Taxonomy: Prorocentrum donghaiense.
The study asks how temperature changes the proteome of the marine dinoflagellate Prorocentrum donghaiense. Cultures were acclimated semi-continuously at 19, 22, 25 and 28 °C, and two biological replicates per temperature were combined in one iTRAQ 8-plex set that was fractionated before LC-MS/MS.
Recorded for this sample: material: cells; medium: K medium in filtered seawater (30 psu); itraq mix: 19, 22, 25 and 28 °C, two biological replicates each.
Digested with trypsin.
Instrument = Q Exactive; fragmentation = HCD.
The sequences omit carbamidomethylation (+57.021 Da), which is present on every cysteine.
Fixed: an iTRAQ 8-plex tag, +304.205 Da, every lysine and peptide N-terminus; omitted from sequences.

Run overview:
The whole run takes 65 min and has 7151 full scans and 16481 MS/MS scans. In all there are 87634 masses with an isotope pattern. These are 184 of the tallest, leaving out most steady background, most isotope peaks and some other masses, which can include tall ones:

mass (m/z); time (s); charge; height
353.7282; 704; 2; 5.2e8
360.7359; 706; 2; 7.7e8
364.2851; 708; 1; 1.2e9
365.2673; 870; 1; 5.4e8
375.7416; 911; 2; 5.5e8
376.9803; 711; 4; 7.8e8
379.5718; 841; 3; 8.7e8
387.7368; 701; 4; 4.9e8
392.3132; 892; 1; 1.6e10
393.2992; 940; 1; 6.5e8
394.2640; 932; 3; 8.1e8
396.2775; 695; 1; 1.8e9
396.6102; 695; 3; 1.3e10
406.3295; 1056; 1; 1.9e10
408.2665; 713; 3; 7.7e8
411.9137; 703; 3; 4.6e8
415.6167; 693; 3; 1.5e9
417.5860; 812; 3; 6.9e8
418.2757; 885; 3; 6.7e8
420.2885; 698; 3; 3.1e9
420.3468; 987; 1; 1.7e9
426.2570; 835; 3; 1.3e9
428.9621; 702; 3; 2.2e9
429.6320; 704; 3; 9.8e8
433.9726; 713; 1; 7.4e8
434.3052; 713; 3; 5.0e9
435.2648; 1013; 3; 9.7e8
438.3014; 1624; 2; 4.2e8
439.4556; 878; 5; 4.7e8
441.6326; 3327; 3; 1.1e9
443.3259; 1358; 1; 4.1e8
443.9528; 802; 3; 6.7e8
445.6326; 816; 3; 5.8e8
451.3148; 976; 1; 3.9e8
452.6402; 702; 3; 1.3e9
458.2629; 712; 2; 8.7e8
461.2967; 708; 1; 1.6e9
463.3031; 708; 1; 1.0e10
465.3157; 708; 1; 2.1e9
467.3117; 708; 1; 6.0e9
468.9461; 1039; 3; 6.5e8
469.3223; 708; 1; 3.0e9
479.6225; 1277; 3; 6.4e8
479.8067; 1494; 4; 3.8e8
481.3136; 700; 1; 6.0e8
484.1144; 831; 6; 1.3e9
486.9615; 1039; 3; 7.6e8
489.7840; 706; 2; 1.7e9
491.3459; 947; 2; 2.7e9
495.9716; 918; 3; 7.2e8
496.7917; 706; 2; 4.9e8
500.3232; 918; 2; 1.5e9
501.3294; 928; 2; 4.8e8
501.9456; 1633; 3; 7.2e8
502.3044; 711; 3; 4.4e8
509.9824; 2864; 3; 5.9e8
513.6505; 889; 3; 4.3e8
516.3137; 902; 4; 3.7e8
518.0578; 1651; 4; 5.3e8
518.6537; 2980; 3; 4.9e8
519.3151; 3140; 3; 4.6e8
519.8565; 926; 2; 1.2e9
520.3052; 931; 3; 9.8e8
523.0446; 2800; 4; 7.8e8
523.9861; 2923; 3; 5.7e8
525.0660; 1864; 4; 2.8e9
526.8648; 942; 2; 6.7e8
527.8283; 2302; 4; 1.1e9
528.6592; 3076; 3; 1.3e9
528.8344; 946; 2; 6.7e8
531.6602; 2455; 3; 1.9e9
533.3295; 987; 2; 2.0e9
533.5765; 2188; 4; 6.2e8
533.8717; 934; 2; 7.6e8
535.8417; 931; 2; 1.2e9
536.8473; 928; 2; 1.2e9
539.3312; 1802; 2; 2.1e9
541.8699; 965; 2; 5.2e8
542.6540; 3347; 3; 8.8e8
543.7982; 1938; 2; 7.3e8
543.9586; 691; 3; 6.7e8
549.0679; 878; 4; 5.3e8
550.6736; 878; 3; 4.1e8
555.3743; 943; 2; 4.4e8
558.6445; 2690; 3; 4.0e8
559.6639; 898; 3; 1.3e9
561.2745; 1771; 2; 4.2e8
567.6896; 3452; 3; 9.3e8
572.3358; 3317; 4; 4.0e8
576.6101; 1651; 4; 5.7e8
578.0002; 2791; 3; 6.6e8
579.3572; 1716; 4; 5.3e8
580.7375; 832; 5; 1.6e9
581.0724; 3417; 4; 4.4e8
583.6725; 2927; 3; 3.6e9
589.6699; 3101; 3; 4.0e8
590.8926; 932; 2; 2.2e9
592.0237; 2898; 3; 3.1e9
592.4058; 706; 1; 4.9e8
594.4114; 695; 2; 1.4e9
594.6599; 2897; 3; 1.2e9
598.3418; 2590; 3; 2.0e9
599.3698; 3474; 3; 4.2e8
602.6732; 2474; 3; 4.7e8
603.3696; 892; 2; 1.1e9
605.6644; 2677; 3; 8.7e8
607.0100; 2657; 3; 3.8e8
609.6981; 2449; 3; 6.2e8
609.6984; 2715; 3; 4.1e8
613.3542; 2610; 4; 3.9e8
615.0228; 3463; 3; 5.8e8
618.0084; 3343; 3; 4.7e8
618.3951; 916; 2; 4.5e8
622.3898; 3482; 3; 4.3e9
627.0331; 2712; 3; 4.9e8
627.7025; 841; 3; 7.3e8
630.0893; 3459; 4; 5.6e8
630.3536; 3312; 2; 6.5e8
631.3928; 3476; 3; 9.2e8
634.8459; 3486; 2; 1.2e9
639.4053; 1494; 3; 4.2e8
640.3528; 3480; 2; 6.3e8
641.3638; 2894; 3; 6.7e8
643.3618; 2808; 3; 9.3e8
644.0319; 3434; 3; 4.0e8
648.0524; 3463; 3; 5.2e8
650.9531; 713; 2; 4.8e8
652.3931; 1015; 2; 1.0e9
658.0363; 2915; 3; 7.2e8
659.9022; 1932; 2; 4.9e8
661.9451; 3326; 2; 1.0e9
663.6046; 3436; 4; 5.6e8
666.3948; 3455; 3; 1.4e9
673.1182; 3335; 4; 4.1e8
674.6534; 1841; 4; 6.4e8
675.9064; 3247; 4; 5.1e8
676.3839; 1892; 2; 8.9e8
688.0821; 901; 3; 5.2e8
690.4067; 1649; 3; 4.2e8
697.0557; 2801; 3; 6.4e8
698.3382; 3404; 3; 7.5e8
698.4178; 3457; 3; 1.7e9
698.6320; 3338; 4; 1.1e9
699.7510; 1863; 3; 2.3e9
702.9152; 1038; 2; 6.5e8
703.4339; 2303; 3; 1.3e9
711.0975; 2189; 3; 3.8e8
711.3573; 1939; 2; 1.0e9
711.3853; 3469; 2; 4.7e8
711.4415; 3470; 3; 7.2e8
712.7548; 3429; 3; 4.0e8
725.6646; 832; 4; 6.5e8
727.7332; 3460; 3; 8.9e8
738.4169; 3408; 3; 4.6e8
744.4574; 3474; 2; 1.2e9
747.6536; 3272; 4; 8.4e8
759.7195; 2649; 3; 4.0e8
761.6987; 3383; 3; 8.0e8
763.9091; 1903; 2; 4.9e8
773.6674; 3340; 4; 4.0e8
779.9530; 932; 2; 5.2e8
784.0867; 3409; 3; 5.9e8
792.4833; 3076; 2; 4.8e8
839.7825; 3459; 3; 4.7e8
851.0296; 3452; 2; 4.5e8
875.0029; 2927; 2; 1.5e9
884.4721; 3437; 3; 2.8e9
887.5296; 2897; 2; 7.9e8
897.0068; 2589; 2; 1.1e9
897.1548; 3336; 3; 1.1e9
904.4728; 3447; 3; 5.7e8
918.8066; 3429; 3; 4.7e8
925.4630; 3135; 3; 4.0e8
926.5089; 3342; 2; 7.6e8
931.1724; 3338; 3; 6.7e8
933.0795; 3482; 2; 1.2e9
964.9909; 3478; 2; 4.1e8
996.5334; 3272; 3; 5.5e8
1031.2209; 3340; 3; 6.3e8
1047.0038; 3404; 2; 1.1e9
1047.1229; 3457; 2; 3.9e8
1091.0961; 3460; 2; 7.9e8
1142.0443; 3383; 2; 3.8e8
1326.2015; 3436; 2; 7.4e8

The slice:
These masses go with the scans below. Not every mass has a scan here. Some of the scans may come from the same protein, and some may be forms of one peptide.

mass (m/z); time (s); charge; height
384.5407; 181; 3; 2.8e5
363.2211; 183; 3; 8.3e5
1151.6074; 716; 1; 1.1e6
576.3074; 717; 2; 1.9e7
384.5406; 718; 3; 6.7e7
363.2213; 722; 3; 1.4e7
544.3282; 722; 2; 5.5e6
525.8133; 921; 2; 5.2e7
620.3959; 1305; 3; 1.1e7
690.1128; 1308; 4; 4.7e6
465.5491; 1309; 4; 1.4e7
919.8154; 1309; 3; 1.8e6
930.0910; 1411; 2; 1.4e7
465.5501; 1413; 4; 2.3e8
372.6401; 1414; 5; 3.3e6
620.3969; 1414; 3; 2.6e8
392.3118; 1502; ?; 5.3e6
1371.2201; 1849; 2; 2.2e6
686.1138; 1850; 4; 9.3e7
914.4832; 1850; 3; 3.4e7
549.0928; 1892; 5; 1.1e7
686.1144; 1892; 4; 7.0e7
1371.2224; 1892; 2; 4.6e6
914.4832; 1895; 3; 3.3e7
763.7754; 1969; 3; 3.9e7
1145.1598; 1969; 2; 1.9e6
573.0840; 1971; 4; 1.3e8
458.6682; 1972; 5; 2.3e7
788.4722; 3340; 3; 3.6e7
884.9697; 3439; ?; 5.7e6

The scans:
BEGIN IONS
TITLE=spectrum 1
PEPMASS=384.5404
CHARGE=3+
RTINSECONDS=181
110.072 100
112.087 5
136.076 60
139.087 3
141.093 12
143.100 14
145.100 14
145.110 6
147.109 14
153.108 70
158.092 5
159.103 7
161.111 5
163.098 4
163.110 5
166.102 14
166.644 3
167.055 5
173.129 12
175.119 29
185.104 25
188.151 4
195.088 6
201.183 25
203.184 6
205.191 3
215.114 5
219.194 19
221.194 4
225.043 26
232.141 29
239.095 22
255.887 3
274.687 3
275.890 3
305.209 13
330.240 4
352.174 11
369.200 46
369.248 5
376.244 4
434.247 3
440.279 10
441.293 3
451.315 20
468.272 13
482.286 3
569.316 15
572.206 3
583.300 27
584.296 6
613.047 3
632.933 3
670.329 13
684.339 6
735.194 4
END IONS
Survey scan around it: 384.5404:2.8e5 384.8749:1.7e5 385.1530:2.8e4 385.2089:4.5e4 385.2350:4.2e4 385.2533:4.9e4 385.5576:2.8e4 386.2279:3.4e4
Best candidate: YDSIHGR [0.99]
Fragment matches: immonium H (110.072), immonium Y (136.076), y3 (369.200), y1 (175.119), y2 (232.141), b2 (583.300), y3++ (185.104), y5 (569.316), b1 (468.272), b3 (670.329), y3-NH3 (352.174), a1 (440.279), y6 (684.339), internal-HG (195.088), immonium R-NH3 (112.087), y1-NH3 (158.092), y2-NH3 (215.114), y4 (482.286)

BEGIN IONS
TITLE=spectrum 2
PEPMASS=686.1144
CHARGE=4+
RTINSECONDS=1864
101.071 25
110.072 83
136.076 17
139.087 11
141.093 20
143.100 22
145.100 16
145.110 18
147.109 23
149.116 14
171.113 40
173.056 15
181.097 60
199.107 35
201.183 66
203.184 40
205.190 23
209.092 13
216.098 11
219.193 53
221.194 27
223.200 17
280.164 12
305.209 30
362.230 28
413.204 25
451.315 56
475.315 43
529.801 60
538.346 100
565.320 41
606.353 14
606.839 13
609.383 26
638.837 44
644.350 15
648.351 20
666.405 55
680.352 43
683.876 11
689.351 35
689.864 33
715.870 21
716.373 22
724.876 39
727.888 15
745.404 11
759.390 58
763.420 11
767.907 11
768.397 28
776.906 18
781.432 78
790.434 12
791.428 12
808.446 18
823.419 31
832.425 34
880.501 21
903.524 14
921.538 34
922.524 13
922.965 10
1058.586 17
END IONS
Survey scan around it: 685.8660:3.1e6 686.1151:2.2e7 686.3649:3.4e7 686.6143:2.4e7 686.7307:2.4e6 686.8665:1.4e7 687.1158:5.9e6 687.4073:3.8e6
Best candidate: GLMTTIHAM(ox)TASQPTVDGASK [0.99]
Fragment matches: y2 (538.346), immonium H (110.072), y5 (781.432), b7++ (529.801), internal-PT-H2O (181.097), b12-H2O++ (759.390), y1 (451.315), y4 (666.405), b9++ (638.837), b2 (475.315), b10-H2O++ (680.352), b8++ (565.320), internal-PT-CO (171.113), b11++ (724.876), internal-PT (199.107), b10++ (689.351), b6 (921.538), b13++ (832.425), b13-H2O++ (823.419), intact tag (305.209), b12++ (768.397), b1 (362.230), y3 (609.383), immonium Q (101.071), b11-H2O++ iso1 (716.373), b11-H2O++ (715.870), y6 (880.501), b5 (808.446), b7 (1058.586), internal-DG (173.056), b3 (606.353), b6-H2O (903.524), b5-H2O (790.434), internal-SQ (216.098), y5-H2O (763.420), b15-NH3++ (922.965)

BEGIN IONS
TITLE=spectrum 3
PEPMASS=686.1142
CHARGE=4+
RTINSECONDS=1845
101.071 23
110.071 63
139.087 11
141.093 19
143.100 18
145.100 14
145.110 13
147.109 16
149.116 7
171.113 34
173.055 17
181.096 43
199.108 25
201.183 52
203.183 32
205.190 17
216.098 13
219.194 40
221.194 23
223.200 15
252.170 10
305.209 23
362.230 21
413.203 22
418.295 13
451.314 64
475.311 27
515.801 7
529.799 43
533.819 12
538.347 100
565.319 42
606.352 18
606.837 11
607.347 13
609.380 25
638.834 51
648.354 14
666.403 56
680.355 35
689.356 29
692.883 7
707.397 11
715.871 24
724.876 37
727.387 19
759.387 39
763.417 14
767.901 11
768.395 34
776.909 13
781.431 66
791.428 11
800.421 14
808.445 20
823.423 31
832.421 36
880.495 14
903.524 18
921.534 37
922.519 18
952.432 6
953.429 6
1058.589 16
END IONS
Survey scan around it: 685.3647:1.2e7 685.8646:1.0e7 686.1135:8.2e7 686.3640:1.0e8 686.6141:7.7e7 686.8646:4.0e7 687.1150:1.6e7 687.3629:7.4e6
Same precursor as scan 2 and at about the same time. Shared peaks include scan 2's b12++, b13++, y1, y2, y3, y4, y5 and y6.
Best candidate: GLMTTIHAM(ox)TASQPTVDGASK [0.99]
Fragment matches: y2 (538.347), y5 (781.431), y1 (451.314), immonium H (110.071), y4 (666.403), b9++ (638.834), internal-PT-H2O (181.096), b7++ (529.799), b8++ (565.319), b12-H2O++ (759.387), b11++ (724.876), b6 (921.534), b13++ (832.421), b10-H2O++ (680.355), internal-PT-CO (171.113), b12++ (768.395), b13-H2O++ (823.423), b10++ (689.356), b2 (475.311), y3 (609.380), internal-PT (199.108), b11-H2O++ (715.871), immonium Q (101.071), intact tag (305.209), internal-PTVD (413.203), b1 (362.230), b5 (808.445), b3 (606.352), b6-H2O (903.524), internal-DG (173.055), b7 (1058.589), y5-H2O (763.417), y6 (880.495), internal-SQ (216.098), b4 (707.397)

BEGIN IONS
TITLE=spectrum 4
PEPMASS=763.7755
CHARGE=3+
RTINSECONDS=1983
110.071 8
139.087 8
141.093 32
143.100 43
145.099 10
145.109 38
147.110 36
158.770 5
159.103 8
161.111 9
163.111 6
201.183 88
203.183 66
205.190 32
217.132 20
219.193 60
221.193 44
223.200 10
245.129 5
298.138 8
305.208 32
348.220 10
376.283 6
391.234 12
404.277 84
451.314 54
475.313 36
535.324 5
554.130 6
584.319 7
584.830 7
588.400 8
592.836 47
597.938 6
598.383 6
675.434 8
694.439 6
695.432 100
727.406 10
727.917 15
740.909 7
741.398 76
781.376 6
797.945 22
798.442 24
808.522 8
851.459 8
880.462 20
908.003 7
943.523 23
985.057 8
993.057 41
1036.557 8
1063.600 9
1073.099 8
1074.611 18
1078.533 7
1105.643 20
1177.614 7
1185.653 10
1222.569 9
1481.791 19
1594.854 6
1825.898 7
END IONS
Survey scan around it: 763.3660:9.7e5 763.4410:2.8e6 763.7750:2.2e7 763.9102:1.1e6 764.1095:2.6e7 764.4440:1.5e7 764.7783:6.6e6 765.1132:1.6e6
Best candidate: VALSHTRDPAEIPFK [0.99]
Fragment matches: y3 (695.432), b1 (404.277), b11++ (741.398), y1 (451.314), b8++ (592.836), b2 (475.313), intact tag (305.208), b12++ iso1 (798.442), y14++ (943.523), b12++ (797.945), internal-PF-CO (217.132), y7 (1105.643), b11 (1481.791), y3++ (348.220), internal-PAE (298.138), y4 (808.522), immonium H (110.071), b3 (588.400), b4 (675.434), y12++ (851.459), b8-NH3++ (584.319), y13++ (908.003), b12 (1594.854), y2 (598.383), a1 (376.283), b7++ (535.324), internal-PF (245.129)

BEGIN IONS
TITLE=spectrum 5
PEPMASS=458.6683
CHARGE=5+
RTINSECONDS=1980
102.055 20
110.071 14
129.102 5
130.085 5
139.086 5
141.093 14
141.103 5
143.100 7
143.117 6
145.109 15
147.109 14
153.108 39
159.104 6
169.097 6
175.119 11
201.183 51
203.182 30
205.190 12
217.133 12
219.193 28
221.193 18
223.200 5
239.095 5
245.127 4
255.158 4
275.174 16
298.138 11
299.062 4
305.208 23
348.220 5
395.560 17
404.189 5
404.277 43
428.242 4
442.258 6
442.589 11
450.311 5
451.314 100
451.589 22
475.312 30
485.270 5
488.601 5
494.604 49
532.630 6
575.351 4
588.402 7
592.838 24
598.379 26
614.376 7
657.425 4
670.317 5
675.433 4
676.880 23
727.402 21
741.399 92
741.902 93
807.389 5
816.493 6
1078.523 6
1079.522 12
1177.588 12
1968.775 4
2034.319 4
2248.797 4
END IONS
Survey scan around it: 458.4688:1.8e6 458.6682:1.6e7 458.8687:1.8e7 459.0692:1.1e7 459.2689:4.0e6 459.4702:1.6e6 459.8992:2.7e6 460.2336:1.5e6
The same neutral mass as scan 4, in a different charge state and at about the same time. Recurring here: scan 4's b2, b3, b4, b8++, b11++, y1, y2 and y3++.
Best candidate: VALSHTRDPAEIPFK [0.99]
Fragment matches: y1 (451.314), b11++ iso1 (741.902), b11++ (741.399), b11+++ (494.604), b1 (404.277), b2 (475.312), y2 (598.379), b8++ (592.838), b10++ (676.880), b10+++ (451.589), immonium E (102.055), b8+++ (395.560), immonium H (110.071), internal-PF-CO (217.133), internal-PAE (298.138), b3 (588.402), internal-PA (169.097), y3++ (348.220), internal-PA-CO (141.103), b4-H2O (657.425), b4 (675.433), internal-PF (245.127)

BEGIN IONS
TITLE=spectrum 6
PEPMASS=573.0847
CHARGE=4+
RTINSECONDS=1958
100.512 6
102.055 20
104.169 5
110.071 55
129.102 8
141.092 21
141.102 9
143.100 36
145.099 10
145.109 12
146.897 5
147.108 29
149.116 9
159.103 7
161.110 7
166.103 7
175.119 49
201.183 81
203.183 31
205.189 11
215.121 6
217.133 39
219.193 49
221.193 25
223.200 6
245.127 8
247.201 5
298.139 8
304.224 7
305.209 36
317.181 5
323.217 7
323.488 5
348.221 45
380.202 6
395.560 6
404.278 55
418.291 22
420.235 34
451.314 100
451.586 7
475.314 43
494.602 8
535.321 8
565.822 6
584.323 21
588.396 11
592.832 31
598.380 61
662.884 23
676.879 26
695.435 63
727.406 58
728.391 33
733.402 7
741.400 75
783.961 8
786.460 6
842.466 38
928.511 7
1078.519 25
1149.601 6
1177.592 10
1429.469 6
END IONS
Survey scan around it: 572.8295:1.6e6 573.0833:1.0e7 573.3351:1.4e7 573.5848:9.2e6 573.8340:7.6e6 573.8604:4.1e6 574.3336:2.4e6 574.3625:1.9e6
Same neutral mass as scan 5, at another charge and at about the same time. Recurring here: scan 5's b8+++, b10++, b10+++, b11++, b11+++, y1, y2 and y3++.
Best candidate: VALSHTRDPAEIPFK [0.99]
Fragment matches: y1 (451.314), b11++ (741.400), y3 (695.435), y2 (598.380), immonium H (110.071), b1 (404.278), y3++ (348.221), b2 (475.314), internal-PF-CO (217.133), intact tag (305.209), b8++ (592.832), b10++ (676.879), b8-NH3++ (584.323), immonium E (102.055), b3 (588.396), b11+++ (494.602), internal-PAE (298.139), b7++ (535.321), internal-PF (245.127), b10+++ (451.586), b8+++ (395.560)

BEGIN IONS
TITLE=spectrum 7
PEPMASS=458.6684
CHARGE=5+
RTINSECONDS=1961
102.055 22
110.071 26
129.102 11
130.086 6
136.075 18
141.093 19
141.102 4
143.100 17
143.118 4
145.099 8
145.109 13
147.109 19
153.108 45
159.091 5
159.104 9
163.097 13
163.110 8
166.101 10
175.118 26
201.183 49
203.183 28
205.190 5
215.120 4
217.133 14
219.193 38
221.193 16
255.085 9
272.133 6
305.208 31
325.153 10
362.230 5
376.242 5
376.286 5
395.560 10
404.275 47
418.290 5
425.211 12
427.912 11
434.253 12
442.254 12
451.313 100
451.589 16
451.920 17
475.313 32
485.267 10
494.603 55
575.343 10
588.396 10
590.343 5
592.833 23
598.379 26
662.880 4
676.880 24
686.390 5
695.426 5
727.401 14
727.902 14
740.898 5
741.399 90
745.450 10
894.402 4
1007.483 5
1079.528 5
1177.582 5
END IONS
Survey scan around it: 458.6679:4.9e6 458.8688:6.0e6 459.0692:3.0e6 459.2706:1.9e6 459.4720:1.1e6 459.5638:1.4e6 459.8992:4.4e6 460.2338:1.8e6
The same precursor as scan 5 and at about the same time. Recurring here: that scan's b8++, b8+++, b10++, b10+++, b11++, b11+++, y1 and y2.
Best candidate: VALSHTRDPAEIPFK [0.99]
Fragment matches: y1 (451.313), b11++ (741.399), b11+++ (494.603), b1 (404.275), b2 (475.313), intact tag (305.208), y2 (598.379), immonium H (110.071), b10++ (676.880), b8++ (592.833), immonium E (102.055), b10+++ iso1 (451.920), b10+++ (451.589), b9+++ (427.912), b3 (588.396), b8+++ (395.560), internal-RD (272.133), y3 (695.426), a1 (376.286)

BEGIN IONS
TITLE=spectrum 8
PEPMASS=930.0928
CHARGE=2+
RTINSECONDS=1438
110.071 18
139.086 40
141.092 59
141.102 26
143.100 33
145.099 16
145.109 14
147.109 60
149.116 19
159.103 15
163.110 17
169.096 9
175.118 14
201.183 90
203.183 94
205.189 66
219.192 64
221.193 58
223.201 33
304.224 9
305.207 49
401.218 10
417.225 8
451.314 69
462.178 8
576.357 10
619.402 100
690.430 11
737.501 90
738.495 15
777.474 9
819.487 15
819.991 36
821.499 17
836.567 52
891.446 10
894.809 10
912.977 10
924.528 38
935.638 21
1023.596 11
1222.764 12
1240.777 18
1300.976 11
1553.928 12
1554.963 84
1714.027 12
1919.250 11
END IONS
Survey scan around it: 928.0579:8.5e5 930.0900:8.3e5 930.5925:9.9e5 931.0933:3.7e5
Best candidate: KVVFSAPAK [0.99]
Fragment matches: y3 (619.402), b1 (737.501), y1 (451.314), b2 (836.567), intact tag (305.207), y6 (924.528), b3 (935.638), b6 (1240.777), b6-H2O (1222.764), y7 (1023.596), y4 (690.430), b5-H2O++ (576.357), y5 (777.474)

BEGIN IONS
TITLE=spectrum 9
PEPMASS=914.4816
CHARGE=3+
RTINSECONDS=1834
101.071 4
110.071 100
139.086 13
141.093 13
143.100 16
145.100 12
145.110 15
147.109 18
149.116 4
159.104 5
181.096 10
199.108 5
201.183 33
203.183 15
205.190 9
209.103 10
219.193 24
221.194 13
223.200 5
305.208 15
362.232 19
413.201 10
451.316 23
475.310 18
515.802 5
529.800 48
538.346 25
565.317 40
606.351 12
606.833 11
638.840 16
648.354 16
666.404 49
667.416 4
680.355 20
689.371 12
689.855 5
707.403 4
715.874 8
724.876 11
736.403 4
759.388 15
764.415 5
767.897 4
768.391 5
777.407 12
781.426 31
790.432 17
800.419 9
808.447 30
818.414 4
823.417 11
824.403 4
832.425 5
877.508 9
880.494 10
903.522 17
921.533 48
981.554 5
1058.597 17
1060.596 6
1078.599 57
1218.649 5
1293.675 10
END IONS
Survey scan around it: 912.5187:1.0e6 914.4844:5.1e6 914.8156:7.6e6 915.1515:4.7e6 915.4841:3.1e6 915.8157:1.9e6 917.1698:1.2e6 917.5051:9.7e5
Same neutral mass as scan 3, at another charge and at about the same time. The peaks in common include that scan's b11++, b12++, b13++, y1, y2, y4, y5 and y6.
Best candidate: GLMTTIHAM(ox)TASQPTVDGASK [0.99]
Fragment matches: immonium H (110.071), y8 (1078.599), y4 (666.404), b7++ (529.800), b6 (921.533), b8++ (565.317), y5 (781.426), b5 (808.447), y2 (538.346), y1 (451.316), b10-H2O++ (680.355), b1 (362.232), b2 (475.310), b7 (1058.597), b5-H2O (790.432), b6-H2O (903.522), b9++ (638.840), intact tag (305.208), b12-H2O++ (759.388), b10++ (689.371), b3 (606.351), b11++ (724.876), b13-H2O++ (823.417), internal-PT-H2O (181.096), y6 (880.494), internal-PTVD (413.201), internal-HA (209.103), y10 (1293.675), b11-H2O++ (715.874), y8-H2O (1060.596), b13++ (832.425), b12++ (768.391), internal-PT (199.108), y5-NH3 (764.415), y7 (981.554), b4 (707.403), immonium Q (101.071)

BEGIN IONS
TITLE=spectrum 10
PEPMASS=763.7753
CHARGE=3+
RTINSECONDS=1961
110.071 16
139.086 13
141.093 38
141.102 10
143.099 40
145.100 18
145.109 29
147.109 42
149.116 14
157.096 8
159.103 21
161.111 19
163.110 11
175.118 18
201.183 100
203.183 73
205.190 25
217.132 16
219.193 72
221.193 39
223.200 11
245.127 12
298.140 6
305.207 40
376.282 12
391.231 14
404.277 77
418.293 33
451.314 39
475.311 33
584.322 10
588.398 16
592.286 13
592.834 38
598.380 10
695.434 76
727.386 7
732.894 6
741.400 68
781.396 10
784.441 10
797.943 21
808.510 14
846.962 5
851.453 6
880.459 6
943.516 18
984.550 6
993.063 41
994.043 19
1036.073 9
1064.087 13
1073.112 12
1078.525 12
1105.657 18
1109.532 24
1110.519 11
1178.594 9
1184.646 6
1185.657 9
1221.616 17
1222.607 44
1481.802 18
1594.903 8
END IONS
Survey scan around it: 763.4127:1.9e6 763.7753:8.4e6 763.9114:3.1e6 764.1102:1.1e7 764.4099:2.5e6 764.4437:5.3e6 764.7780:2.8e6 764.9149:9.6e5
Same precursor as scan 4 and at about the same time. Shared peaks include scan 4's b12++, y1, y2, y3, y4, y7, y12++ and y14++.
Best candidate: VALSHTRDPAEIPFK [0.99]
Fragment matches: b1 (404.277), y3 (695.434), b11++ (741.400), intact tag (305.207), y1 (451.314), b8++ (592.834), b2 (475.311), b12++ (797.943), b11 (1481.802), y14++ (943.516), y7 (1105.657), b3 (588.398), immonium H (110.071), y4 (808.510), a1 (376.282), y2 (598.380), b8-NH3++ (584.322), b12 (1594.903), b11-NH3++ (732.894), y12++ (851.453), b8 (1184.646)

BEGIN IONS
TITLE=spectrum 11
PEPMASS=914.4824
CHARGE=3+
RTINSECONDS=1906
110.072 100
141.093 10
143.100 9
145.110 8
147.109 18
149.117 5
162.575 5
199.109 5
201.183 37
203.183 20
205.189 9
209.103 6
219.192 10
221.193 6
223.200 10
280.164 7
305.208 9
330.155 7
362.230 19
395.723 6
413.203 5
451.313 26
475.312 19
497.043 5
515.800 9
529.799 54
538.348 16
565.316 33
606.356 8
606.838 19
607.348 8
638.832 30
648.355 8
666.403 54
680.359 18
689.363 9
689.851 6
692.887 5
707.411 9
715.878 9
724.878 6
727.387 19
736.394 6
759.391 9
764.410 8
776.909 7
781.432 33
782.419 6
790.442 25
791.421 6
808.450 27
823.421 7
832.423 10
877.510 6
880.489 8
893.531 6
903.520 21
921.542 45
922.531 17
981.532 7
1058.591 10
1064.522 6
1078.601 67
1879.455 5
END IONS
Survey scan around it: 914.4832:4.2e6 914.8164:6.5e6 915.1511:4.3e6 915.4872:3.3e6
The same neutral mass as scan 3, in a different charge state. Recurring here: that scan's b10++, b11++, b13++, y1, y2, y4, y5 and y6.
Best candidate: GLMTTIHAM(ox)TASQPTVDGASK [0.99]
Fragment matches: immonium H (110.072), y8 (1078.601), y4 (666.403), b7++ (529.799), b6 (921.542), b8++ (565.316), y5 (781.432), b9++ (638.832), b5 (808.450), y1 (451.313), b5-H2O (790.442), b6-H2O (903.520), b1 (362.230), b2 (475.312), b10-H2O++ (680.359), y2 (538.348), b7 (1058.591), b13++ (832.423), b10++ (689.363), b4 (707.411), b12-H2O++ (759.391), b11-H2O++ (715.878), y5-NH3 (764.410), b3 (606.356), y6 (880.489), b13-H2O++ (823.421), y7 (981.532), b11++ (724.878), internal-HA (209.103), internal-PTVD (413.203), internal-PT (199.109)

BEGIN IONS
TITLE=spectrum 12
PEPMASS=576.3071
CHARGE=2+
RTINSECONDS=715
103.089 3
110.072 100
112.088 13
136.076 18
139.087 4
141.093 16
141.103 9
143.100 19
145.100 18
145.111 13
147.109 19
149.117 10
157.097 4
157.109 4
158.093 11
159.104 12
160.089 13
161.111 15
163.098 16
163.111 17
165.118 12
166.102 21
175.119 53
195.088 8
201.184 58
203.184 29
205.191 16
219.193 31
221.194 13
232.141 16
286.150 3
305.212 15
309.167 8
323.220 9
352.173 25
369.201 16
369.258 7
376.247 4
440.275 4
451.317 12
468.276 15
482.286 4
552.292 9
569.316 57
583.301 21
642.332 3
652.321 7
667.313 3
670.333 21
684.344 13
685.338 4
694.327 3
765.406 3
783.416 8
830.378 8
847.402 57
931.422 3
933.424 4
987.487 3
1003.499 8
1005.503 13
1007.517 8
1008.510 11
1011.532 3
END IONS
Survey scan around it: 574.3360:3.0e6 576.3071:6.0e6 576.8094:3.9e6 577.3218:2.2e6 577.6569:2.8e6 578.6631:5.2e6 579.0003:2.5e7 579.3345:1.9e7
The same neutral mass as scan 1, in a different charge state, but 9 min later. The peaks in common include scan 1's b2, b3, y1, y2, y3, y4, y5 and y6.
Best candidate: YDSIHGR [0.99]
Fragment matches: immonium H (110.072), y5 (569.316), y1 (175.119), y3-NH3 (352.173), b3 (670.333), b2 (583.301), immonium Y (136.076), y3 (369.201), y2 (232.141), intact tag (305.212), b1 (468.276), y6 (684.344), immonium R-NH3 (112.088), y1-NH3 (158.093), y5-NH3 (552.292), internal-HG (195.088), b4 (783.416), b3-H2O (652.321), a1 (440.275), y4 (482.286), y1-H2O (157.109), b4-H2O (765.406), y6-NH3 (667.313), a3 (642.332)

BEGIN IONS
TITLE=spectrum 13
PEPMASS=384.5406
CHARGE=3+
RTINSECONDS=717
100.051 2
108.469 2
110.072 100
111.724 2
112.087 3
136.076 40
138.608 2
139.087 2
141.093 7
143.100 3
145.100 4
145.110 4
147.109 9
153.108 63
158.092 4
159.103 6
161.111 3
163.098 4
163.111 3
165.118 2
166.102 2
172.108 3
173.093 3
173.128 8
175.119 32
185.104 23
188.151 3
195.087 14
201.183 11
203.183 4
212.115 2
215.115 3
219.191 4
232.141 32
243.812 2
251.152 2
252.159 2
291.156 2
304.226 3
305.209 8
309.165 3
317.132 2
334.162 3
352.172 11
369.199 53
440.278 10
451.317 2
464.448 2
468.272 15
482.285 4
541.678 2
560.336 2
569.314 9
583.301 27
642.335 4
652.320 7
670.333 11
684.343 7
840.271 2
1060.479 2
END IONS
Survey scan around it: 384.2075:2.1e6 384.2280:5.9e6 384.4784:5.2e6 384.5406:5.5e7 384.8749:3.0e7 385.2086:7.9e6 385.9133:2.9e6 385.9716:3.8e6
Same neutral mass as scan 12, at another charge and at about the same time. Recurring here: that scan's b2, b3, y1, y2, y3, y4, y5 and y6.
Best candidate: YDSIHGR [0.99]
Fragment matches: immonium H (110.072), y3 (369.199), immonium Y (136.076), y1 (175.119), y2 (232.141), b2 (583.301), y3++ (185.104), b1 (468.272), internal-HG (195.087), b3 (670.333), y3-NH3 (352.172), a1 (440.278), y5 (569.314), b3-H2O (652.320), y6 (684.343), y4 (482.285), y1-NH3 (158.092), a3 (642.335), immonium R-NH3 (112.087), y6-NH3++ (334.162), y2-NH3 (215.115), internal-IH (251.152)

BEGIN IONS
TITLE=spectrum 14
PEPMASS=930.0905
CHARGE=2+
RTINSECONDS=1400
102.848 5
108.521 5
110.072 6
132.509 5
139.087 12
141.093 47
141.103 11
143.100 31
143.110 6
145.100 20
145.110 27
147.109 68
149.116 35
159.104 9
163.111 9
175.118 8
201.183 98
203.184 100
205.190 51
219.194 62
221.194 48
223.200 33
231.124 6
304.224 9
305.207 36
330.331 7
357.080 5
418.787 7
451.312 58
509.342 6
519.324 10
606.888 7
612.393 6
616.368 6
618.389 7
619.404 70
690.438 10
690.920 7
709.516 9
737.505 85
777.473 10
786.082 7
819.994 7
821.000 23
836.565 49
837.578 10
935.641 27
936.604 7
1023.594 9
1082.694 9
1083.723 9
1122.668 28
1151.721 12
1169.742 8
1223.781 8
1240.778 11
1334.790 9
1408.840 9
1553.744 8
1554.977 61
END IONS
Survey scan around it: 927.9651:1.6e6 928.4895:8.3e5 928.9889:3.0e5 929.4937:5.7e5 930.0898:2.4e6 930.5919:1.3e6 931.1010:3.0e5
Same precursor as scan 8. Recurring here: scan 8's b2, b3, b6, y1, y3, y4, y5 and y7.
Best candidate: KVVFSAPAK [0.90]
Fragment matches: b1 (737.505), y3 (619.404), y1 (451.312), b2 (836.565), intact tag (305.207), y8 (1122.668), b3 (935.641), b5-H2O (1151.721), b6 (1240.778), y5 (777.473), y4 (690.438), b8 (1408.840), y7 (1023.594), a1 (709.516), b4 (1082.694), b5 (1169.742)

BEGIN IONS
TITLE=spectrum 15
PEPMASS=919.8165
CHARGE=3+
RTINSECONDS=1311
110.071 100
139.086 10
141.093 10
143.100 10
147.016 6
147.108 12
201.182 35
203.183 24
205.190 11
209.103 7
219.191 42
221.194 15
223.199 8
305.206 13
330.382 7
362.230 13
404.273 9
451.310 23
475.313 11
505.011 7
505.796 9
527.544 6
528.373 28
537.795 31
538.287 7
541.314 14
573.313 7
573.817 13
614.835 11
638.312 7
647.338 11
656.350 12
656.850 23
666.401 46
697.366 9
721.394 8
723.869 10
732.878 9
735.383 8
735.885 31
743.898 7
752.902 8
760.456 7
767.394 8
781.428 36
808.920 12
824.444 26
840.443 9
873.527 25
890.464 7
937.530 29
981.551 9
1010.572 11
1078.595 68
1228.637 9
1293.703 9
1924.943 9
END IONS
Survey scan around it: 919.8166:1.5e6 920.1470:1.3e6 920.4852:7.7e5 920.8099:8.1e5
Compared with scan 2, this peptide measures about 16.00 Da heavier. Shared peaks include that scan's b1, b2, y1, y4 and y5. Moved by the same mass, divided by the ion's charge: scan 2's b5 to 824.444, b6 to 937.530, b7++ to 537.795, b8++ to 573.313, b10++ to 697.366.
Best candidate: GLM(ox)TTIHAM(ox)TASQPTVDGASK [0.99]
Fragment matches: immonium H (110.071), y8 (1078.595), y4 (666.401), y5 (781.428), b7++ (537.795), b6 (937.530), b5 (824.444), b6-CH4SO (873.527), y1 (451.310), b1 (362.230), b2 (475.313), y10++ (647.338), b11-H2O++ (723.869), b11++ (732.878), y7 (981.551), y10 (1293.703), b10++ (697.366), b12-H2O++ (767.394), b8++ (573.313), internal-HA (209.103)

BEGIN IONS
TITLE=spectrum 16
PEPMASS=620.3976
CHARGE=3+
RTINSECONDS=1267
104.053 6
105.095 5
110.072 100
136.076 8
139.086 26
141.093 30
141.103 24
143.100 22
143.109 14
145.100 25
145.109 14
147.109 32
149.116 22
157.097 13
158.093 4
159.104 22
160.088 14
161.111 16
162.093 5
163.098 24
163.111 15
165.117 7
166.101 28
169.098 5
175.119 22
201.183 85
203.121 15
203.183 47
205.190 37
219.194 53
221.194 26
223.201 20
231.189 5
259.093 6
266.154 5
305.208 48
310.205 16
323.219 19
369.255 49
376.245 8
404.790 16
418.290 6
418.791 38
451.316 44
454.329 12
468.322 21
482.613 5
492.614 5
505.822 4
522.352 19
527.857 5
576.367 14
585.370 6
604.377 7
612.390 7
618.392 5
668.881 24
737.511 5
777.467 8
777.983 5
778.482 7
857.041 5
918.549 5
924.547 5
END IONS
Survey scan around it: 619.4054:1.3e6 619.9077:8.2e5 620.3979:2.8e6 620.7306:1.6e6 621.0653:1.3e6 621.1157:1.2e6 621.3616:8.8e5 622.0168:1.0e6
Same neutral mass as scan 8, in a different charge state, but 3 min earlier. The peaks in common include scan 8's b1, y1, y5 and y6.
Best candidate: KVVFSAPAK [0.99]
Fragment matches: b1++ (369.255), intact tag (305.208), y1 (451.316), b2++ (418.791), b3++ (468.322), y2 (522.352), y3++ (310.205), b5-H2O++ (576.367), y5 (777.467), b6-NH3++ (612.390), b5++ (585.370), y6 (924.547), b1 (737.511)

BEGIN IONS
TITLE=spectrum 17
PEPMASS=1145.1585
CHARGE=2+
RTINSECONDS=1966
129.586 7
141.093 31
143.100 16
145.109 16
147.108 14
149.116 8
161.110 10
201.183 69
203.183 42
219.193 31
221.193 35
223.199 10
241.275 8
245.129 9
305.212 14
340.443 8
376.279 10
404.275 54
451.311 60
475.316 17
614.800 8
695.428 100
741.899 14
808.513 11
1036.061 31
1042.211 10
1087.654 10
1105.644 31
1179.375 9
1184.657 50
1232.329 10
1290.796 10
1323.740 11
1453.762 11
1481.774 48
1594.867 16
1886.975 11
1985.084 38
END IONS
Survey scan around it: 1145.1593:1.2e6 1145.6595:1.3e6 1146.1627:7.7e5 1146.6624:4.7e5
Same neutral mass as scan 10, in a different charge state and at about the same time. The peaks in common include that scan's b1, b2, b8, b11, y1, y3, y4 and y7.
Best candidate: VALSHTRDPAEIPFK [0.90]
Fragment matches: y3 (695.428), y1 (451.311), b1 (404.275), b8 (1184.657), b11 (1481.774), y7 (1105.644), b2 (475.316), b12 (1594.867), y4 (808.513), a1 (376.279)

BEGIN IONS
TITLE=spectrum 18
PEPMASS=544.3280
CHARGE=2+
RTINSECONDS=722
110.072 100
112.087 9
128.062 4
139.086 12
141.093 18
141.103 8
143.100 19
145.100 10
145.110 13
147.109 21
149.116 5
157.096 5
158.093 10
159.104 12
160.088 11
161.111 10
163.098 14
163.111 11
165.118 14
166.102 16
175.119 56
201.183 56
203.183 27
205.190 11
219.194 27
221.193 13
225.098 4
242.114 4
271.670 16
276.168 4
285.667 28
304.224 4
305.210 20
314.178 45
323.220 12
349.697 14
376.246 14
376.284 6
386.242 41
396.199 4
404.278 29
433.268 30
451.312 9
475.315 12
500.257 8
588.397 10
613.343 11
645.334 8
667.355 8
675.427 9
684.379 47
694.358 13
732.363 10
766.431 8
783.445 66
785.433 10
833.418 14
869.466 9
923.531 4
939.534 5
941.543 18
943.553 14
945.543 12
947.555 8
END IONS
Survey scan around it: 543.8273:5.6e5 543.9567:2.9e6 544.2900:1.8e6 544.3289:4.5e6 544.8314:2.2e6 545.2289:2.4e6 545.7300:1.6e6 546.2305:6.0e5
Compared with scan 10, this peptide measures about 1201.66 Da lighter. Shared peaks include that scan's b1, b2 and b3.
Best candidate: VALSHTR [0.98]
Fragment matches: immonium H (110.072), y1 (175.119), y6 (684.379), b1 (404.278), intact tag (305.210), b2 (475.315), y5 (613.343), y1-NH3 (158.093), b3 (588.397), immonium R-NH3 (112.087), b4 (675.427), y4 (500.257), y6-NH3 (667.355), a1 (376.284), y2 (276.168), y3-NH3 (396.199)

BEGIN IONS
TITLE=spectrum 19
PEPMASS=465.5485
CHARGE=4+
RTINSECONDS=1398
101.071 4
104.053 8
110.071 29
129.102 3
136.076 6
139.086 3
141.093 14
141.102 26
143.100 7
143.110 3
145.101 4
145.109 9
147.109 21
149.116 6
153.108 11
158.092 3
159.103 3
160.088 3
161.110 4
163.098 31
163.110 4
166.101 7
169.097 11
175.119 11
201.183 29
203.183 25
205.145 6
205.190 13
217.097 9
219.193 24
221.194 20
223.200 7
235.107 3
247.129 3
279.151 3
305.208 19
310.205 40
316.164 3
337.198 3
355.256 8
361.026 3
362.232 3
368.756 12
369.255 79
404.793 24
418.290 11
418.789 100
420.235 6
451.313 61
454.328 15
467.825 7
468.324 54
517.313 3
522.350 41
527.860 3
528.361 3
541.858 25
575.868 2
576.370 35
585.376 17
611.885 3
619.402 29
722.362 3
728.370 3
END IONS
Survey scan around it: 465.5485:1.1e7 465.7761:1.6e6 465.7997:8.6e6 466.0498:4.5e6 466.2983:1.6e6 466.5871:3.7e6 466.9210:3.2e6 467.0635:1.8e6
The same neutral mass as scan 16, in a different charge state, but 2 min later. Shared peaks include that scan's b1++, b2++, b3++, b5++, y1, y2 and y3++.
Best candidate: KVVFSAPAK [0.90]
Fragment matches: b2++ (418.789), b1++ (369.255), y1 (451.313), b3++ (468.324), y2 (522.350), y3++ (310.205), b5-H2O++ (576.370), y3 (619.402), internal-AP-CO (141.102), b4++ (541.858), intact tag (305.208), b5++ (585.376), internal-AP (169.097), internal-FS-H2O (217.097), b6-H2O++ (611.885), internal-FS (235.107)

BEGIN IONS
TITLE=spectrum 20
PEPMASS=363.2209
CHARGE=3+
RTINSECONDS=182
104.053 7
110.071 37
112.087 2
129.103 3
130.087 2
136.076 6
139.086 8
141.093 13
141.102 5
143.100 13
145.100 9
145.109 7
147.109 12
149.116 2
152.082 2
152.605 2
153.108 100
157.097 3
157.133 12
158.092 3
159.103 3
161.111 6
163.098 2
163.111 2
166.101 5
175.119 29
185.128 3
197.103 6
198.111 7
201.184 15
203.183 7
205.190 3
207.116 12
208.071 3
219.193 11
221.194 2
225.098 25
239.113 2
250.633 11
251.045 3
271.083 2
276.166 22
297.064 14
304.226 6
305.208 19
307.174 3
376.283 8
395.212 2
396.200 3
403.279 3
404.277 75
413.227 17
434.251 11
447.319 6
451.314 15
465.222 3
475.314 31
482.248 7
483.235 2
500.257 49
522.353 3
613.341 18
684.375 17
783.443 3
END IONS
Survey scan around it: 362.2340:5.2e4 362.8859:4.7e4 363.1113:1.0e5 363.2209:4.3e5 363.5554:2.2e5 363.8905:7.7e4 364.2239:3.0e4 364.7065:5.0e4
Same neutral mass as scan 18, at another charge, but 9 min earlier. The peaks in common include scan 18's b1, b2, y1, y2, y4, y5 and y6.
Best candidate: VALSHTR [0.99]
Fragment matches: b1 (404.277), y4 (500.257), immonium H (110.071), b2 (475.314), y1 (175.119), internal-SH (225.098), y2 (276.166), y5 (613.341), y3 (413.227), y6 (684.375), y3++ (207.116), internal-AL-CO (157.133), y4++ (250.633), a1 (376.283), y3-H2O++ (198.111), y4-H2O (482.248), a2 (447.319), internal-SH-CO (197.103), y3-NH3 (396.200), y1-NH3 (158.092), internal-AL (185.128), y5++ (307.174), internal-HT (239.113), immonium R-NH3 (112.087), y3-H2O (395.212), y4-NH3 (483.235)

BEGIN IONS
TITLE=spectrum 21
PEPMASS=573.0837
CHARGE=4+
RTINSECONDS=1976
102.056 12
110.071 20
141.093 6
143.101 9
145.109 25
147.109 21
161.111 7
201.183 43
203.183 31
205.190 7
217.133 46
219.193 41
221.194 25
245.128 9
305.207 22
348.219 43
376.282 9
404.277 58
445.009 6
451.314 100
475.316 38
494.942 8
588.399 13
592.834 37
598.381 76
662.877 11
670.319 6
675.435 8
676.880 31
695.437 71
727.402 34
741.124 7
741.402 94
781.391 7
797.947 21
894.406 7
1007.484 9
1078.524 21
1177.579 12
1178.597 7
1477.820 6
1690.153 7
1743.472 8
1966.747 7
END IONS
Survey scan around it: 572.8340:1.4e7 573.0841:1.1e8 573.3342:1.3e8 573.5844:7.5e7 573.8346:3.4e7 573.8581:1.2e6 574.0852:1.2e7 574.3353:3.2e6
Same neutral mass as scan 7, at another charge and at about the same time. Recurring here: scan 7's b2, b3, b8++, b10++, b11++, y1, y2 and y3.
Best candidate: VALSHTRDPAEIPFK [0.99]
Fragment matches: y1 (451.314), b11++ (741.402), y2 (598.381), y3 (695.437), b1 (404.277), internal-PF-CO (217.133), y3++ (348.219), b2 (475.316), b8++ (592.834), b10++ (676.880), b12++ (797.947), immonium H (110.071), b3 (588.399), immonium E (102.056), internal-PF (245.128), a1 (376.282), b4 (675.435), y10 (1477.820)

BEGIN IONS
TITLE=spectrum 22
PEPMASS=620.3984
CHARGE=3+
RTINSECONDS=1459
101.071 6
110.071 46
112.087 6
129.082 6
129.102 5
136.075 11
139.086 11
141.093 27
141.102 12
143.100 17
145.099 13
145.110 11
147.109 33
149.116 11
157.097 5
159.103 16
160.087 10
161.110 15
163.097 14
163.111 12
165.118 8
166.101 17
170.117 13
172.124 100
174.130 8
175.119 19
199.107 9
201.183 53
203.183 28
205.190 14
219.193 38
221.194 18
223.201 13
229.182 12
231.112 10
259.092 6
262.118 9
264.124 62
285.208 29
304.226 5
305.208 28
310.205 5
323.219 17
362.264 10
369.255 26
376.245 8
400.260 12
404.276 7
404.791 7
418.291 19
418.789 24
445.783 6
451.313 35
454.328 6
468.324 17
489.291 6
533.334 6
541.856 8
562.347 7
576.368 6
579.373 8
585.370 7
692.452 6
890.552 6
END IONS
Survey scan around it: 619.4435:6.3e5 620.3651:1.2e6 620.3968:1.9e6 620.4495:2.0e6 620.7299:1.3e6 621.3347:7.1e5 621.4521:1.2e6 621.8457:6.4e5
Same precursor as scan 16, but 3 min later. Shared peaks include scan 16's b1++, b2++, b3++, b5++, y1 and y3++.
Best candidate: KVVFSAPAK [0.90]
Fragment matches: y1 (451.313), intact tag (305.208), b1++ (369.255), b2++ (418.789), b3++ (468.324), b4++ (541.856), b5++ (585.370), b5-H2O++ (576.368), y3++ (310.205)

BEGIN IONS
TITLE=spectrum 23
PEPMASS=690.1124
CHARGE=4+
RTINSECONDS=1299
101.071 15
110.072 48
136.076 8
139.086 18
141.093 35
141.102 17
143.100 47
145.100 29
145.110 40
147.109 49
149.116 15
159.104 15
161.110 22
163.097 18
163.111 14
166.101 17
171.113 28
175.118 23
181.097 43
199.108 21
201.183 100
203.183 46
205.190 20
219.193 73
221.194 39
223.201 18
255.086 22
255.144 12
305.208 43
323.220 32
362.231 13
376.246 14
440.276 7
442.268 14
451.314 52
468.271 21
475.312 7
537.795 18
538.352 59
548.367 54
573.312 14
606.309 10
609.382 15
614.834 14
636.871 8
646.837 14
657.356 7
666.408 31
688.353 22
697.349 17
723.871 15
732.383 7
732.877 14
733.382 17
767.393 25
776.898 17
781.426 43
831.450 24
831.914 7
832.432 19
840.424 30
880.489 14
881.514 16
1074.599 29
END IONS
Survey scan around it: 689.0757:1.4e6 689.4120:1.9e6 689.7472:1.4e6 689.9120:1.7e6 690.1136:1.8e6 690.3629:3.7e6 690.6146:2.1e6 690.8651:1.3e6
Same neutral mass as scan 15, in a different charge state and at about the same time. Recurring here: that scan's b2, b7++, b8++, b10++, b11++, y1, y4 and y5.
Best candidate: GLM(ox)TTIHAM(ox)TASQPTVDGASK [0.99]
Fragment matches: y2 (538.352), y1 (451.314), immonium H (110.072), intact tag (305.208), y5 (781.426), y4 (666.408), b13++ (840.424), b7 (1074.599), b12-H2O++ (767.393), b10-H2O++ (688.353), b7++ (537.795), b10++ (697.349), y12++ (733.382), b11-H2O++ (723.871), immonium Q (101.071), y3 (609.382), y6 (880.489), b8++ (573.312), b9++ (646.837), b11++ (732.877), b1 (362.231), b2 (475.312), b13-NH3++ (831.914)

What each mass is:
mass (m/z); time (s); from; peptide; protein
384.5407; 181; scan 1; YDSIHGR; GAPDH
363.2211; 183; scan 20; VALSHTR; GAPDH
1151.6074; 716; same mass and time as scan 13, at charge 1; YDSIHGR; GAPDH
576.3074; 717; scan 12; YDSIHGR; GAPDH
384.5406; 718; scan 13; YDSIHGR; GAPDH
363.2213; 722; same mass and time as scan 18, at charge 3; VALSHTR; GAPDH
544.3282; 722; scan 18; VALSHTR; GAPDH
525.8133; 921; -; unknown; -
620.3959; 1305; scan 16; KVVFSAPAK; GAPDH
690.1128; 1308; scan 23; GLM(ox)TTIHAM(ox)TASQPTVDGASK; GAPDH
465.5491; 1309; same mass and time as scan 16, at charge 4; KVVFSAPAK; GAPDH
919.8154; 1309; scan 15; GLM(ox)TTIHAM(ox)TASQPTVDGASK; GAPDH
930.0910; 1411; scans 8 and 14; KVVFSAPAK; GAPDH
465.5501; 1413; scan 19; KVVFSAPAK; GAPDH
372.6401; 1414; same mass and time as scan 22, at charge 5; KVVFSAPAK; GAPDH
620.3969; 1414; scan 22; KVVFSAPAK; GAPDH
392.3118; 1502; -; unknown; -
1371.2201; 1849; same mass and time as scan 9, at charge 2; GLMTTIHAM(ox)TASQPTVDGASK; GAPDH
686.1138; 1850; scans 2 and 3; GLMTTIHAM(ox)TASQPTVDGASK; GAPDH
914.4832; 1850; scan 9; GLMTTIHAM(ox)TASQPTVDGASK; GAPDH
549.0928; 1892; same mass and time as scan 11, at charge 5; GLMTTIHAM(ox)TASQPTVDGASK; GAPDH
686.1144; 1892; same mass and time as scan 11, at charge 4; GLMTTIHAM(ox)TASQPTVDGASK; GAPDH
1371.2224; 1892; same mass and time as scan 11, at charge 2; GLMTTIHAM(ox)TASQPTVDGASK; GAPDH
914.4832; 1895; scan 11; GLMTTIHAM(ox)TASQPTVDGASK; GAPDH
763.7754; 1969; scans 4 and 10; VALSHTRDPAEIPFK; GAPDH
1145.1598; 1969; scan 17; VALSHTRDPAEIPFK; GAPDH
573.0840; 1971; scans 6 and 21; VALSHTRDPAEIPFK; GAPDH
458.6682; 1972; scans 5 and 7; VALSHTRDPAEIPFK; GAPDH
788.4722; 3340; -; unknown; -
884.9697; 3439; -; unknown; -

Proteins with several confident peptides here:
- Scans 1, 2, 3, 4, 5, 6, 7, 8, 9, 10, 11, 12, 13, 14, 15, 16, 17, 18, 19, 20, 21, 22 and 23: 5 peptides of Glyceraldehyde-3-phosphate dehydrogenase (GAPDH, T2B2L6, Prorocentrum donghaiense). These scans cover residues 28-34, 53-67, 97-105 and 153-173 of its 317 residues.